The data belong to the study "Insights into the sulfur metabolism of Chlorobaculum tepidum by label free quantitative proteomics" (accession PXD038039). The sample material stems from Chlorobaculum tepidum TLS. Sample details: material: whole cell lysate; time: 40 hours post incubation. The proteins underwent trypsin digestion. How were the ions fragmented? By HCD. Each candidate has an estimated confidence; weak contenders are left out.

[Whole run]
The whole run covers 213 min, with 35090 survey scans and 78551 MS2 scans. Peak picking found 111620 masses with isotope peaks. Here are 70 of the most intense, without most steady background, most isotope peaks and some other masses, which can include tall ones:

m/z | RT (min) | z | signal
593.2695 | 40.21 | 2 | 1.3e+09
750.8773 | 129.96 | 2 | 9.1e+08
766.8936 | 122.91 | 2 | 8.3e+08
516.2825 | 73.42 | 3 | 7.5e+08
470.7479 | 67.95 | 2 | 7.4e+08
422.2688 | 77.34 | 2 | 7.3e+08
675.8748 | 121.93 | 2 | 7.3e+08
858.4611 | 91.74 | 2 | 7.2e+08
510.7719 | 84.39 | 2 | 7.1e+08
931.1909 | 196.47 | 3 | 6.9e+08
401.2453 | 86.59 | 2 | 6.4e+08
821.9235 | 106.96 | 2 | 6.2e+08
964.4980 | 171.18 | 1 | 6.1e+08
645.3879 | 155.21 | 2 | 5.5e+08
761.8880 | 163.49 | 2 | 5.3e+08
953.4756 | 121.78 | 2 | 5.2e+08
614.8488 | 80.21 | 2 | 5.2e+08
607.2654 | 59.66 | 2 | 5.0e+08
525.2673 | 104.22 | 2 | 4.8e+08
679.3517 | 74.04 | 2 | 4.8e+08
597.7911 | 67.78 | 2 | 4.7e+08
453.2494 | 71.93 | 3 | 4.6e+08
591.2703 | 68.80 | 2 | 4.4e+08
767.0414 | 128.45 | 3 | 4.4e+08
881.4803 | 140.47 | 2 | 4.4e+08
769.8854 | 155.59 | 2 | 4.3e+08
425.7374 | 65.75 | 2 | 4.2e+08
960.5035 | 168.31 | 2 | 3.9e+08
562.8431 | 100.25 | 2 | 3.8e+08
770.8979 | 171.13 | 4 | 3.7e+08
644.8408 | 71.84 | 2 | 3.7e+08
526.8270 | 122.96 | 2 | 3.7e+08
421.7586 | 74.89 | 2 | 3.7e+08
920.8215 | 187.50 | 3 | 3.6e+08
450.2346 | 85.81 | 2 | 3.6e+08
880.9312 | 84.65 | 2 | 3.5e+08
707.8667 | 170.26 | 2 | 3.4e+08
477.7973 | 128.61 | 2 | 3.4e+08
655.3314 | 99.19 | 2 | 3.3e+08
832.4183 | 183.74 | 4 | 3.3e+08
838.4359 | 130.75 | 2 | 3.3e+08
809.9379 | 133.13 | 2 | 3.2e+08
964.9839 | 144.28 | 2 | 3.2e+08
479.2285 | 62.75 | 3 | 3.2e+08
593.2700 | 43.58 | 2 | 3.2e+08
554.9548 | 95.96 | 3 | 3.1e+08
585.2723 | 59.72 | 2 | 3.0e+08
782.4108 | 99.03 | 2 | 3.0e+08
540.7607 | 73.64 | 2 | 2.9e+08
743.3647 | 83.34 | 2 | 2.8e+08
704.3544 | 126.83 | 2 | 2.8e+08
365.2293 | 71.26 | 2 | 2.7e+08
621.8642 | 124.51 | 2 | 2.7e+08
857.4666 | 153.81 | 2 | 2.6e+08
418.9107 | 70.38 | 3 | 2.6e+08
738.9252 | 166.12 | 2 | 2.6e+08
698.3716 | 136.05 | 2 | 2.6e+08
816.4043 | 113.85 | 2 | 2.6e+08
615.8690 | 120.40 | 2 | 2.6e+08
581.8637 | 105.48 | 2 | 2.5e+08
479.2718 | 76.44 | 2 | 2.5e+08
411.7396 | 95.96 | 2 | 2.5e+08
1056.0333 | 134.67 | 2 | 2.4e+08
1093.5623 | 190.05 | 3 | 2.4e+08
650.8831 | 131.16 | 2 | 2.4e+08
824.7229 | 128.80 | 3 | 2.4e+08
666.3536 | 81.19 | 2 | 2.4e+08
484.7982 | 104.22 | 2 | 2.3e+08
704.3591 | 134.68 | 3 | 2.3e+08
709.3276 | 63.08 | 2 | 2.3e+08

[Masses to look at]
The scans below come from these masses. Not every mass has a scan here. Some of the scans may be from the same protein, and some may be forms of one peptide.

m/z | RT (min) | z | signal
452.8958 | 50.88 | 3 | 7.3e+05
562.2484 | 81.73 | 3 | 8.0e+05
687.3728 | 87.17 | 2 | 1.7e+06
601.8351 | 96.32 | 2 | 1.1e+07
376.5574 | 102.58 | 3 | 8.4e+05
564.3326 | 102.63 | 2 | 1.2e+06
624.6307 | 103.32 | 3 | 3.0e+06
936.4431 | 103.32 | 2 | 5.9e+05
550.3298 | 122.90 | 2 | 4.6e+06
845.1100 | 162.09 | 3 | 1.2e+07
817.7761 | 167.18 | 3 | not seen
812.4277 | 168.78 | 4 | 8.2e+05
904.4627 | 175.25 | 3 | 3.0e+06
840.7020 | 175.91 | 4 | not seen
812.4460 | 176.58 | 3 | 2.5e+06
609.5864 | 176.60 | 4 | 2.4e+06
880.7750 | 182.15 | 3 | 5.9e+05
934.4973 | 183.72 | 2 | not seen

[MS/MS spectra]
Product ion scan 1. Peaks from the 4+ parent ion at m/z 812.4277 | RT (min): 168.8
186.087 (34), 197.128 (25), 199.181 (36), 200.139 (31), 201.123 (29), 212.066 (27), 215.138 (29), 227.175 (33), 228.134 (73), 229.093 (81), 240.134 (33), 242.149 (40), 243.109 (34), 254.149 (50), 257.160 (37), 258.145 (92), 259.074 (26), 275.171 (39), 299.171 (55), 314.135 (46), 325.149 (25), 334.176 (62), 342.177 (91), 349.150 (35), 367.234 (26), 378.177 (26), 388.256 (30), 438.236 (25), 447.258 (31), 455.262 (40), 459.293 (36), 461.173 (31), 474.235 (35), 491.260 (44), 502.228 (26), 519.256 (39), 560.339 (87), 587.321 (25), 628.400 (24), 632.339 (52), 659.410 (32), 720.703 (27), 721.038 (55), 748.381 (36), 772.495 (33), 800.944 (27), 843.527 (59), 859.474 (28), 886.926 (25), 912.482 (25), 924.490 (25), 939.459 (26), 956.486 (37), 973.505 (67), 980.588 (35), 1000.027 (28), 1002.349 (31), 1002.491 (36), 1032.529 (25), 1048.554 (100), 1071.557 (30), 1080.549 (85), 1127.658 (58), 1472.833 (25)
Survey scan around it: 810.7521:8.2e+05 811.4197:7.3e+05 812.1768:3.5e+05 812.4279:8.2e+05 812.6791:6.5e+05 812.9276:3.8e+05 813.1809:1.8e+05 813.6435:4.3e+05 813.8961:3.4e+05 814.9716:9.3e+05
Identified fragments: 243.109 (int GQG), 257.160 (y2-H2O+), 258.145 (y2-NH3+), 275.171 (y2+), 299.171 (b3+), 314.135 (int PSE), 334.176 (int GYL), 342.177 (int INN), 349.150 (int QGY), 388.256 (y3+), 447.258 (int GYLI), 455.262 (int LINN), 459.293 (y4+), 461.173 (int PSEM[Oxidation]), 491.260 (a5+), 502.228 (b5-NH3+), 519.256 (b5+), 560.339 (y5+), 632.339 (b6+), 659.410 (y6+), 720.703 (y19+++), 721.038 (y19+++ M+1), 772.495 (y7+), 800.944 (y14++), 843.527 (y8+), 859.474 (b8+), 956.486 (b9-NH3+), 973.505 (b9+), 980.588 (y9+), 1048.554 (y19-CH4SO++), 1071.557 (y19-H2O++), 1080.549 (y19++), 1127.658 (y10+)
Potential peptides:
  IGQGYLINNLPSEM[Oxidation]VEESKFHALVTALQK picked at isotope +1 (near certain, 98%)
From: Bacteriochlorophyll synthase, 23 kDa subunit (bchJ, H2VFJ8)

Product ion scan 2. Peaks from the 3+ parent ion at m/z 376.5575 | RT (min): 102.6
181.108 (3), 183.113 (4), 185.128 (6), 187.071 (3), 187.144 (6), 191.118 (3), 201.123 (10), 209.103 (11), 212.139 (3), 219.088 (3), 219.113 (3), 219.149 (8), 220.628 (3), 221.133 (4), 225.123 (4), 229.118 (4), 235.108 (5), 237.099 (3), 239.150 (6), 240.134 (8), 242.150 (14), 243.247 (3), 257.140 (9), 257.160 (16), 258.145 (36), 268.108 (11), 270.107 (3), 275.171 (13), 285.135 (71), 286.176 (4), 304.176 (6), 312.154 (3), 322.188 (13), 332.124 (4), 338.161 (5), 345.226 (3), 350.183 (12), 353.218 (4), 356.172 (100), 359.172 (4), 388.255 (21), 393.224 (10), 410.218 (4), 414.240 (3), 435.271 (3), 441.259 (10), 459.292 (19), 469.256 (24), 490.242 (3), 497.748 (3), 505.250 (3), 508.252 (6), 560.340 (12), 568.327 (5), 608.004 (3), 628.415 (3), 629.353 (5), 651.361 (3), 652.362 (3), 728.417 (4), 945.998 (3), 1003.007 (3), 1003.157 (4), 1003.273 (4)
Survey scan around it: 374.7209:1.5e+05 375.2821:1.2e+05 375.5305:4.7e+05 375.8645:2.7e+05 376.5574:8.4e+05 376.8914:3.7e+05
Identified fragments: 181.108 (int HA-CO), 183.113 (int VT-H2O), 185.128 (int AL), 201.123 (int VT), 209.103 (int HA), 242.150 (int LQ), 257.140 (a2+), 257.160 (y2-H2O+), 258.145 (y2-NH3+), 275.171 (y2+), 285.135 (b2+), 286.176 (int TAL), 322.188 (int HAL), 338.161 (b3-H2O+), 356.172 (b3+), 388.255 (y3+), 441.259 (a4+), 459.292 (y4+), 469.256 (b4+), 560.340 (y5+), 568.327 (b5+), 651.361 (b6-H2O+)
Potential peptides:
  FHALVTALQK (near certain, 99%)
From: Bacteriochlorophyll synthase, 23 kDa subunit (bchJ, H2VFJ8)

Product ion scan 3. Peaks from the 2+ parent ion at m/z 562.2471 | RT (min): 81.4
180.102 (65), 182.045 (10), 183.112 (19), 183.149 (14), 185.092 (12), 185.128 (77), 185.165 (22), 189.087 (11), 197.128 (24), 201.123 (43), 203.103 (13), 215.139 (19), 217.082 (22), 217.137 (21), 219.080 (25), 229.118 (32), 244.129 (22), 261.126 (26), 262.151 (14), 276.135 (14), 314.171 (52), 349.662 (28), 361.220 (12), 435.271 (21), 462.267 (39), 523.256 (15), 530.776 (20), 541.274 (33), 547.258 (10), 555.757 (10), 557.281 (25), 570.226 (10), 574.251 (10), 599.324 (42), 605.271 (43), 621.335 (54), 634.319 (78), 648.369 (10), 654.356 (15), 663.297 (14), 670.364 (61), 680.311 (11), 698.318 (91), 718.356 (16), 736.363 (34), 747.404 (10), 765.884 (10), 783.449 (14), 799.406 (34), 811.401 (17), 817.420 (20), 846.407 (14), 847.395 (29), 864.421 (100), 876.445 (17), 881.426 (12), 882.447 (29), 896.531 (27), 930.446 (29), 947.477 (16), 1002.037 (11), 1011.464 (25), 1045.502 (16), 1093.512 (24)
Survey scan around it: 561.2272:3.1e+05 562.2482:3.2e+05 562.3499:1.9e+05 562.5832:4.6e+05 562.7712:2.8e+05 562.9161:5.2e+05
Identified fragments: nothing assigned
Potential peptides: unknown
Seems to contain ions of: IDM[Oxidation]SEYMEAHTVSR/3 at m/z 562.25, with 229.118 (b2+), 262.151 (y2+), 361.220 (y3+), 462.267 (y4+), 599.324 (y5+), 670.364 (y6+), 799.406 (y7+), 930.446 (y8+), 1093.512 (y9+)

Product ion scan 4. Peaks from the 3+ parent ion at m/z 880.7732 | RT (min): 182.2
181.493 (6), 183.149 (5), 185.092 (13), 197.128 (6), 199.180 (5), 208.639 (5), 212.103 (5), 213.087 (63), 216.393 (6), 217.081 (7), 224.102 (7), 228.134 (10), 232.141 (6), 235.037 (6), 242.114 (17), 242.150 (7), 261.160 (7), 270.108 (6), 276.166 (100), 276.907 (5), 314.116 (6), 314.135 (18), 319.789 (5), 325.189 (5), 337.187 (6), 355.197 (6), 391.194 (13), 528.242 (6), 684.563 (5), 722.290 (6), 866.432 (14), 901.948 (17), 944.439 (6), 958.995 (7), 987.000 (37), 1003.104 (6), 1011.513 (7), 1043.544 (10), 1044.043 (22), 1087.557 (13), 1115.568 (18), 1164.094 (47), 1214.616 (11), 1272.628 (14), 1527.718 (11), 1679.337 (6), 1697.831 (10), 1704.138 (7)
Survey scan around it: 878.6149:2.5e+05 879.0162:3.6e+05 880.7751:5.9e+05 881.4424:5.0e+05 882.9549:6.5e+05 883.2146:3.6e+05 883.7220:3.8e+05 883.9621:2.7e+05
Identified fragments: 185.092 (a2+), 213.087 (b2+), 217.081 (int DT), 224.102 (int PGS-H2O), 242.114 (int PGS), 242.150 (int GIA), 276.166 (y2+), 314.135 (b3+), 355.197 (int PGSL), 391.194 (y3+), 866.432 (y15++), 901.948 (y16++), 944.439 (y8-NH3+), 987.000 (y18++), 1043.544 (y19++), 1044.043 (y19++ M+1), 1115.568 (y21++), 1164.094 (y22++), 1214.616 (y23++)
Potential peptides:
  PDTPGSLGIAISEAIEQAVERDDTR (very likely, 90%)
From: Tryptophan synthase beta chain (trpB-2, Q8KFX8)

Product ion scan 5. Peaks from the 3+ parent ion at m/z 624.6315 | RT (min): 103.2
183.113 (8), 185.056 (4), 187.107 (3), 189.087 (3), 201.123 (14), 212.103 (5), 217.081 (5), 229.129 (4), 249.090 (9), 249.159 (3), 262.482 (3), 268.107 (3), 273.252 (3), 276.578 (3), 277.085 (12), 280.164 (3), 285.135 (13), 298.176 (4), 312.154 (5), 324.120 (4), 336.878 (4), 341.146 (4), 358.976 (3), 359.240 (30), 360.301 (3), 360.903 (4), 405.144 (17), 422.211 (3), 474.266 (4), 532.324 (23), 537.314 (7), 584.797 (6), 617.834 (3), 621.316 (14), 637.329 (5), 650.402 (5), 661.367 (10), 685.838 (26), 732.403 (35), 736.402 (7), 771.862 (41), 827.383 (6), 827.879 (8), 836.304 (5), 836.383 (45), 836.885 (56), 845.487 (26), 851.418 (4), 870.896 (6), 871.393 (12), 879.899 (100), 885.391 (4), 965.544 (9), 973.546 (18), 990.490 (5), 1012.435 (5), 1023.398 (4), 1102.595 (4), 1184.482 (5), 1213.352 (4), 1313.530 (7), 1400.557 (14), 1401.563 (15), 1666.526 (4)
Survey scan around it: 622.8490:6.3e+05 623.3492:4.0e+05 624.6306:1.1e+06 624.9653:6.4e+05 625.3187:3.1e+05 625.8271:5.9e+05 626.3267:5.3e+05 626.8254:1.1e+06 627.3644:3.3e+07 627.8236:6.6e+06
Identified fragments: 183.113 (b2-H2O+), 189.087 (int SE-CO), 201.123 (b2+), 217.081 (int SE), 229.129 (y2-NH3+), 312.154 (b3-H2O+), 359.240 (y3+), 474.266 (y4+), 621.316 (y10++), 637.329 (y5+), 685.838 (y11++), 736.402 (y6+), 771.862 (y13++), 827.383 (y14-H2O++), 827.879 (y14-H2O++ M+1), 836.383 (y14++), 836.885 (y14++ M+1), 851.418 (y7+), 870.896 (y15-H2O++), 871.393 (y15-NH3++), 879.899 (y15++), 990.490 (y8-NH3+)
Potential peptides:
  ISEGDEAYRDVYDIAR (near certain, 99%)
From: AMP nucleosidase (CT0458, Q8KF73)
Likely interfering peptide: M[Oxidation]EQIAEPFIR/2 at m/z 625.31, with 277.085 (b2+), 405.144 (b3+), 532.324 (y4+), 661.367 (y5+), 732.403 (y6+), 845.487 (y7+), 973.546 (y8+), 1102.595 (y9+)

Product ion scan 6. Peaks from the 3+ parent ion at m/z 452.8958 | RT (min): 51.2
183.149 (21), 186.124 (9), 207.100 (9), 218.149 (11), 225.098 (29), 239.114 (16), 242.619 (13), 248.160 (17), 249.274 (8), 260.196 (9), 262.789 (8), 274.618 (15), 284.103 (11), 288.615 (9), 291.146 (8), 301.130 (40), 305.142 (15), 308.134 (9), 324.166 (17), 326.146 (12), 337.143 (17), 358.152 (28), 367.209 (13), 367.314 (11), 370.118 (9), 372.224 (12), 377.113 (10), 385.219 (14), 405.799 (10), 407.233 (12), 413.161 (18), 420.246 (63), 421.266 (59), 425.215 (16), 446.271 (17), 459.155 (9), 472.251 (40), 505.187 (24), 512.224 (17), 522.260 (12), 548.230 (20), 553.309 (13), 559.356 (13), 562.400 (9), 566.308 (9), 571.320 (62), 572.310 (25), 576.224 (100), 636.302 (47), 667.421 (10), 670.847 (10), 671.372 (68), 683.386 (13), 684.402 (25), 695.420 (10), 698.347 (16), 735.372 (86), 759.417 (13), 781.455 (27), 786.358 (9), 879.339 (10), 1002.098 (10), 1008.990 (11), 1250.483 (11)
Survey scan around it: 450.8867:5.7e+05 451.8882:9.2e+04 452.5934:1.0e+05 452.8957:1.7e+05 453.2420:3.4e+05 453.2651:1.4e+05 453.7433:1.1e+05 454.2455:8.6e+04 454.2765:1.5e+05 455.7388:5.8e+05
Identified fragments: 248.160 (y2+), 288.615 (b5++), 301.130 (b2+), 308.134 (int SHT-H2O), 324.166 (int VSH), 326.146 (int SHT), 337.143 (b6++), 358.152 (b3+), 367.209 (y3-H2O+), 385.219 (y3+), 413.161 (int HGM[Oxidation]A), 425.215 (int VSHT), 472.251 (y4+), 505.187 (b4+), 512.224 (b5-CH4SO+), 548.230 (a5+), 553.309 (y5-H2O+), 571.320 (y5+), 576.224 (b5+), 684.402 (y6+), 781.455 (y7+), 786.358 (b7+)
Potential peptides:
  YHGM[Oxidation]APLVSHTK (near certain, 99%)
From: Tryptophan synthase beta chain (trpB-2, Q8KFX8)
Likely interfering peptide: AVVNDM[Oxidation]IK/2 at m/z 453.24, with 260.196 (y2+), 407.233 (y3+), 522.260 (y4+), 636.302 (y5+), 735.372 (y6+)

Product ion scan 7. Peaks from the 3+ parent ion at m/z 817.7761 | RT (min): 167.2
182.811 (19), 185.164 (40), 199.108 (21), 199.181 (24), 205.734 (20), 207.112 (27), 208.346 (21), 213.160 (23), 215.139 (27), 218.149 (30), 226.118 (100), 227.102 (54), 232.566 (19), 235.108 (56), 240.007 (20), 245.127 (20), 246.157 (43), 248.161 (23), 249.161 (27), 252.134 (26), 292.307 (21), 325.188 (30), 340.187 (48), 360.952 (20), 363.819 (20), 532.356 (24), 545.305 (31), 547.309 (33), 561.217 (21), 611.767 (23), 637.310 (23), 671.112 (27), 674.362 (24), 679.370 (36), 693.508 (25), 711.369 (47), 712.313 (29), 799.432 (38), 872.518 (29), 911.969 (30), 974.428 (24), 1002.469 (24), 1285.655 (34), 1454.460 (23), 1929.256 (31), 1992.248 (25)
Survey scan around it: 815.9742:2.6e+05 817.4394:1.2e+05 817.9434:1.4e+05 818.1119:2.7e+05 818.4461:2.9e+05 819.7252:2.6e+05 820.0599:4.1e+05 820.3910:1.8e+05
Identified fragments: 207.112 (a2+), 235.108 (b2+), 246.157 (y2+), 545.305 (y5+), 872.518 (y8+)
Potential peptides:
  YALGSVLNHVM[Oxidation]LHQTIIGLEAR (toss-up, 60%)
From: Tryptophan synthase beta chain (trpB-2, Q8KFX8), if the peptide is right

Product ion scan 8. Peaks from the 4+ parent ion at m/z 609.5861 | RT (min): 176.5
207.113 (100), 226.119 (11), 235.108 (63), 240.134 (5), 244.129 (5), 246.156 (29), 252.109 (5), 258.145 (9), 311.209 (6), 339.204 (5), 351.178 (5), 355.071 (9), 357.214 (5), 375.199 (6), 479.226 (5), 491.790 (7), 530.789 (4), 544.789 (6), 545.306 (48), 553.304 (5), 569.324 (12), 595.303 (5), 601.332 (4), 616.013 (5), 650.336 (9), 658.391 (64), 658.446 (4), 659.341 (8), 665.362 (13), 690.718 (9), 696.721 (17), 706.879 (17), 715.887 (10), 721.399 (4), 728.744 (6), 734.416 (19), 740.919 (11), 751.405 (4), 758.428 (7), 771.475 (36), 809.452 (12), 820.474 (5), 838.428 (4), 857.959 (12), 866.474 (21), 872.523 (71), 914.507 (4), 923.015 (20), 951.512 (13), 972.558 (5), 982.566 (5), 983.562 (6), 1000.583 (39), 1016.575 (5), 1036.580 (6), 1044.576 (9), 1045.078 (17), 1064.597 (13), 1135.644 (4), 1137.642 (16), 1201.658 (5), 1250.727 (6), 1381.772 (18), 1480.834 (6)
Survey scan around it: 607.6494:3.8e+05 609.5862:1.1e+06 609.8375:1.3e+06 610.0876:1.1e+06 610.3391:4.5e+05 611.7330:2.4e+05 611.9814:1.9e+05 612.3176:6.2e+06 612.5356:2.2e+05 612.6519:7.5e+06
Identified fragments: 207.113 (a2+), 226.119 (int GSV-H2O), 235.108 (b2+), 240.134 (int LGS-H2O), 244.129 (int GSV), 246.156 (y2+), 252.109 (int NH), 258.145 (int LGS), 351.178 (int NHV), 357.214 (int LGSV), 375.199 (y3+), 491.790 (y9-H2O++), 545.306 (y5+), 569.324 (y10++), 658.391 (y6+), 696.721 (y19+++), 734.416 (y20+++), 740.919 (y13++), 771.475 (y7+), 809.452 (y14++), 857.959 (y15-NH3++), 866.474 (y15++), 872.523 (y8+), 914.507 (y16-NH3++), 923.015 (y16++), 972.558 (y17++), 982.566 (y9-H2O+), 983.562 (y9-NH3+), 1000.583 (y9+), 1044.576 (y19++), 1045.078 (y19++ M+1), 1137.642 (y10+), 1250.727 (y11+), 1381.772 (y12+), 1480.834 (y13+)
Potential peptides:
  YALGSVLNHVMLHQTIIGLEAR (near certain, 99%)
From: Tryptophan synthase beta chain (trpB-2, Q8KFX8)

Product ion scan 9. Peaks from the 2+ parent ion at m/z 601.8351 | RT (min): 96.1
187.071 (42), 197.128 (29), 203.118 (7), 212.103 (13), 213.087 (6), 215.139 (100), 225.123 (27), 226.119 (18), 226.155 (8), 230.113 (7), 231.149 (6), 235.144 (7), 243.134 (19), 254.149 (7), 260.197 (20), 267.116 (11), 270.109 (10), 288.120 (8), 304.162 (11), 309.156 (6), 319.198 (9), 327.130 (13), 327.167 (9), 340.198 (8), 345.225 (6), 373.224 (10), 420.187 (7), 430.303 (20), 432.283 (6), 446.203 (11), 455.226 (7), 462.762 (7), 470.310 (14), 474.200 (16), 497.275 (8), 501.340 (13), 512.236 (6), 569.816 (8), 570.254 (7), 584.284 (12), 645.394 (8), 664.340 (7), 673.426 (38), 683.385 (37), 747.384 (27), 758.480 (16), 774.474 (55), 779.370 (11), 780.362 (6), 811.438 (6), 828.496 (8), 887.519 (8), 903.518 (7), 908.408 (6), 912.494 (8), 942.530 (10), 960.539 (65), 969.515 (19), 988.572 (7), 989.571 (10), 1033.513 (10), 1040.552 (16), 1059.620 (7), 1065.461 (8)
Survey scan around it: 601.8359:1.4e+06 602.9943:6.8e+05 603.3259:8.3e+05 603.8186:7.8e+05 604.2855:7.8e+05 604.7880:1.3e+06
Identified fragments: 212.103 (int TAG-H2O), 215.139 (a2+), 225.123 (b2-H2O+), 230.113 (int TAG), 243.134 (b2+), 260.197 (y2+), 270.109 (int GET-H2O), 288.120 (int GET), 430.303 (y4+), 501.340 (y5+), 512.236 (b5-H2O+), 673.426 (y7+), 774.474 (y8+), 903.518 (y9+), 942.530 (y10-H2O+), 960.539 (y10+)
Potential peptides:
  ELGETATAGILK (near certain, 99%)
From: Bacteriochlorophyll synthase, 23 kDa subunit (bchJ, H2VFJ8)

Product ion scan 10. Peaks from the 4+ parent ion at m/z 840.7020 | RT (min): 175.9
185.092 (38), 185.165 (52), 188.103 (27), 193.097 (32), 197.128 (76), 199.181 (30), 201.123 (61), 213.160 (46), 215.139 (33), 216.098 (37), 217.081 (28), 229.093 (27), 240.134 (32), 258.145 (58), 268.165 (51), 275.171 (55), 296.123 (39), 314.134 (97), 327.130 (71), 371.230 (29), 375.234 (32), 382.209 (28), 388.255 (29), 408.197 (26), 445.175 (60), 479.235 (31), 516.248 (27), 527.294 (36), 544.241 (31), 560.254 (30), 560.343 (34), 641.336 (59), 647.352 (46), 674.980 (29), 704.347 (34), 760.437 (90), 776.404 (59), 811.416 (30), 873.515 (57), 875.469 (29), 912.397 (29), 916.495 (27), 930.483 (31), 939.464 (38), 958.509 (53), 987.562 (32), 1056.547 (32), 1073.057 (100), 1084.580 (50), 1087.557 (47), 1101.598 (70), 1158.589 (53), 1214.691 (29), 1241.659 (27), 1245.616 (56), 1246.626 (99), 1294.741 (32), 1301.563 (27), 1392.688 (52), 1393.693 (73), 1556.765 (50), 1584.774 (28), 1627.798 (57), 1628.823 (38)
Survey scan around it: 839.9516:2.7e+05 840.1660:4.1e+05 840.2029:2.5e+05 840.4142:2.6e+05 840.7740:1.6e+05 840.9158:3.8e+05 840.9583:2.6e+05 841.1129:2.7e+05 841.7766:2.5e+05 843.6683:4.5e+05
Identified fragments: 258.145 (y2-NH3+), 275.171 (y2+), 296.123 (int PSE-H2O), 314.134 (int PSE), 371.230 (y3-NH3+), 388.255 (y3+), 445.175 (int PSEM), 544.241 (int PSEMV), 560.343 (y5+), 647.352 (b6+), 760.437 (b7+), 873.515 (b8+), 987.562 (b9+), 1084.580 (b10-NH3+), 1101.598 (b10+), 1214.691 (b11+)
Potential peptides:
  KIGQGYLINNLPSEMVEESKFHALVTALQK picked at isotope +2 (very likely, 90%)
From: Bacteriochlorophyll synthase, 23 kDa subunit (bchJ, H2VFJ8)

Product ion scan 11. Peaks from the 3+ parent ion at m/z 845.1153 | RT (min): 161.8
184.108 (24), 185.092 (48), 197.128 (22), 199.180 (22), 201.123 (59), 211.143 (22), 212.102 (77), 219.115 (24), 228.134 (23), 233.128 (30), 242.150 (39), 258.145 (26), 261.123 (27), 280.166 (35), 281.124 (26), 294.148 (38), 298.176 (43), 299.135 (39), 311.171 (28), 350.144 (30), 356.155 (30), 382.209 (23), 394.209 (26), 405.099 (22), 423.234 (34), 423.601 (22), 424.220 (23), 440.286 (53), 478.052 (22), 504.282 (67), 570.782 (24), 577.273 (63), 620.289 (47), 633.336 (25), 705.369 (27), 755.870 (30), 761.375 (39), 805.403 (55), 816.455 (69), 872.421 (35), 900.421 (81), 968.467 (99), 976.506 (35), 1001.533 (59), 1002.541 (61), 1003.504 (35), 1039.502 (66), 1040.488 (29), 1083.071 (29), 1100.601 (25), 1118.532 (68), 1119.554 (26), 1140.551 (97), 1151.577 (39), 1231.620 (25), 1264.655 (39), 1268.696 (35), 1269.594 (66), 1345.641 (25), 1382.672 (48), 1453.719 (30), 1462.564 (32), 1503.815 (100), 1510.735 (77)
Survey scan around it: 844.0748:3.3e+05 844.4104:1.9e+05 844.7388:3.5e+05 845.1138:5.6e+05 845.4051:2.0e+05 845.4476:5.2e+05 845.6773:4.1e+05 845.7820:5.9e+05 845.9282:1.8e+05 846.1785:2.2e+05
Identified fragments: 228.134 (int VGA), 242.150 (int GAL), 258.145 (y2-H2O+), 281.124 (int PNS-H2O), 299.135 (int PNS), 356.155 (int GPNS), 382.209 (b4+), 570.782 (y10++), 620.289 (y5+), 755.870 (y14++), 805.403 (y7+), 968.467 (y8+), 976.506 (y18++), 1039.502 (y9+), 1140.551 (y10+), 1269.594 (y11+), 1382.672 (y12+), 1453.719 (y13+), 1510.735 (y14+)
Potential peptides:
  IGPNSIIQTVGALETAYGKNETEK (very likely, 90%)
From: Bacteriochlorophyll synthase, 23 kDa subunit (bchJ, H2VFJ8)

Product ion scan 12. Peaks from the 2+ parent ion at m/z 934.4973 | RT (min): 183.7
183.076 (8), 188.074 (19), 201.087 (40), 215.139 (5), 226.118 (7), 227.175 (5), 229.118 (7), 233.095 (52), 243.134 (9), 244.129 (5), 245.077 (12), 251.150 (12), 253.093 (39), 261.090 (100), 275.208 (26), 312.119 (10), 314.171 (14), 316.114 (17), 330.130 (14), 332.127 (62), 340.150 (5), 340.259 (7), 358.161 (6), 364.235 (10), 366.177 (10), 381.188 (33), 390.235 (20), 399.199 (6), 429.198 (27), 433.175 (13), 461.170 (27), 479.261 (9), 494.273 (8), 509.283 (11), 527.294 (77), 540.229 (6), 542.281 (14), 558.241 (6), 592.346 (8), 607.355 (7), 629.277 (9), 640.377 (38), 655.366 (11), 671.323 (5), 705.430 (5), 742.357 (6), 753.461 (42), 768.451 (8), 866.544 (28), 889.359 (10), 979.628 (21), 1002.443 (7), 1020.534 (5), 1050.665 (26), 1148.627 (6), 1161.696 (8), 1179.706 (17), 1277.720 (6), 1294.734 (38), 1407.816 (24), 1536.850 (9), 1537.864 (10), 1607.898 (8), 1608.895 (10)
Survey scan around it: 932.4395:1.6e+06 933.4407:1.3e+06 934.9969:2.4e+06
Identified fragments: nothing assigned
Potential peptides: none found

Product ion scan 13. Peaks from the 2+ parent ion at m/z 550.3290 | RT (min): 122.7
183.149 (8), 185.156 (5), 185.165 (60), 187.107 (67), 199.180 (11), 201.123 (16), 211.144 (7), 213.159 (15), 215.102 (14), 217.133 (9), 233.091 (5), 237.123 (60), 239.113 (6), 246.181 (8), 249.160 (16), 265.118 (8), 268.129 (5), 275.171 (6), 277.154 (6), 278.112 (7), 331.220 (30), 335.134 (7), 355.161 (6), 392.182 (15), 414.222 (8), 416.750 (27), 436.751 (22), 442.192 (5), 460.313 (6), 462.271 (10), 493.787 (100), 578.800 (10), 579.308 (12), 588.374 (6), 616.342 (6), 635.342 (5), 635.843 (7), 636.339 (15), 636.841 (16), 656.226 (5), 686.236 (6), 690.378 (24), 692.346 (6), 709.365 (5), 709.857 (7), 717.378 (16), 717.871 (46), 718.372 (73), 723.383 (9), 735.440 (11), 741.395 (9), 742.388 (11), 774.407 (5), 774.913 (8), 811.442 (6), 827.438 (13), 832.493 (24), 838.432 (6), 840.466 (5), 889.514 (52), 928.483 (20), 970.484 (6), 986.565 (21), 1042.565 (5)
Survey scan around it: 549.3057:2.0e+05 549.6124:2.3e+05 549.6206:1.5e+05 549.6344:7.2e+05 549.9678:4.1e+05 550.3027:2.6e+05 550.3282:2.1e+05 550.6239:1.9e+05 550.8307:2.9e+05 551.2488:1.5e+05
Identified fragments: 183.149 (a2+), 211.144 (b2+), 246.181 (y2+), 416.750 (y7++), 436.751 (y8-NH3++), 460.313 (y4+), 493.787 (y9++), 588.374 (y5+), 723.383 (b7-H2O+), 735.440 (y6+), 741.395 (b7+), 832.493 (y7+), 889.514 (y8+), 986.565 (y9+)
Potential peptides:
  IPGPFQTIVK (near certain, 99%)
From: Bacteriochlorophyll synthase, 23 kDa subunit (bchJ, H2VFJ8)

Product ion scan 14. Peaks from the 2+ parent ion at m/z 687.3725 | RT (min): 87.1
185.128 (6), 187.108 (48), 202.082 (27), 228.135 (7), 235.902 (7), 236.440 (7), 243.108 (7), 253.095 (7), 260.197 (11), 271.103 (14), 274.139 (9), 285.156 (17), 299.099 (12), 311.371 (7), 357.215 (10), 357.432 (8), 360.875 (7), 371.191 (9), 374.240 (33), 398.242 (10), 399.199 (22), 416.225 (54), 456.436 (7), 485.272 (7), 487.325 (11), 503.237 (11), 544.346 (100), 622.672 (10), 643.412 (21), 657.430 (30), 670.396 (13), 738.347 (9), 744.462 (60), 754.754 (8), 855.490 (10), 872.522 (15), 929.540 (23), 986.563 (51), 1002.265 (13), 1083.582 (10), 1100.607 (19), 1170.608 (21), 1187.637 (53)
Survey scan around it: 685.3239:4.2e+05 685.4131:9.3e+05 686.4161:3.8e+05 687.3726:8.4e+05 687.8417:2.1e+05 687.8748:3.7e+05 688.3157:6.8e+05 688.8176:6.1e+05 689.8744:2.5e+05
Identified fragments: 187.108 (b2+), 202.082 (int SN), 228.135 (int LN), 243.108 (int GGQ), 260.197 (y2+), 274.139 (b3+), 285.156 (int GLN), 357.215 (y3-NH3+), 374.240 (y3+), 398.242 (int IGLN), 485.272 (y10-NH3++), 487.325 (y4+), 544.346 (y5+), 657.430 (y6+), 744.462 (y7+), 855.490 (y8-NH3+), 872.522 (y8+), 929.540 (y9+), 986.563 (y10+), 1083.582 (y11-NH3+), 1100.607 (y11+), 1170.608 (y12-NH3+), 1187.637 (y12+)
Potential peptides:
  SVSNGGQSIGLNIK (near certain, 99%)
From: AMP nucleosidase (CT0458, Q8KF73)

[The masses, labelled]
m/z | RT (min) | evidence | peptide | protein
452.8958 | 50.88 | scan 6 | YHGM[Oxidation]APLVSHTK | trpB-2
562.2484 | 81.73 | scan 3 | unassigned | -
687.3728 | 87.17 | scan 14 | SVSNGGQSIGLNIK | AMP nucleosidase (Q8KF73)
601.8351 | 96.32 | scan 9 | ELGETATAGILK | bchJ
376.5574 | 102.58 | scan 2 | FHALVTALQK | bchJ
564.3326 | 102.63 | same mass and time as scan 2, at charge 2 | FHALVTALQK | bchJ
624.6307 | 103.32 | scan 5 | ISEGDEAYRDVYDIAR | AMP nucleosidase (Q8KF73)
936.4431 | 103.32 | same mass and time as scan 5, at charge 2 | ISEGDEAYRDVYDIAR | AMP nucleosidase (Q8KF73)
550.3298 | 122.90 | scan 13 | IPGPFQTIVK | bchJ
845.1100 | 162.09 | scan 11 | IGPNSIIQTVGALETAYGKNETEK | bchJ
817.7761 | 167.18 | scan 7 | YALGSVLNHVM[Oxidation]LHQTIIGLEAR (uncertain) | trpB-2, if the peptide is right
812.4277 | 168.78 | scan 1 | IGQGYLINNLPSEM[Oxidation]VEESKFHALVTALQK picked at isotope +1 | bchJ
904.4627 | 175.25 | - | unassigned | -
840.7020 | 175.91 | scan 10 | KIGQGYLINNLPSEMVEESKFHALVTALQK picked at isotope +2 | bchJ
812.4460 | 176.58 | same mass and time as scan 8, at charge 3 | YALGSVLNHVMLHQTIIGLEAR | trpB-2
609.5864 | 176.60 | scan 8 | YALGSVLNHVMLHQTIIGLEAR | trpB-2
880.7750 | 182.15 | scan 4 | PDTPGSLGIAISEAIEQAVERDDTR | trpB-2
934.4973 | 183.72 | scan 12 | unassigned | -

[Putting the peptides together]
- Scans 1, 2, 9, 10, 11 and 13: 6 peptides of Bacteriochlorophyll synthase, 23 kDa subunit (bchJ, H2VFJ8). These scans cover residues 8-31, 35-76 and 91-100 of its 191 residues.
- Scans 4, 6 and 8: 3 peptides of Tryptophan synthase beta chain (trpB-2, Q8KFX8). These scans cover residues 201-247 and 340-351 of its 458 residues. Scan 7 may belong here too.
- Scans 5 and 14: 2 peptides of AMP nucleosidase (CT0458, Q8KF73). These scans cover residues 15-30 and 57-70 of its 209 residues.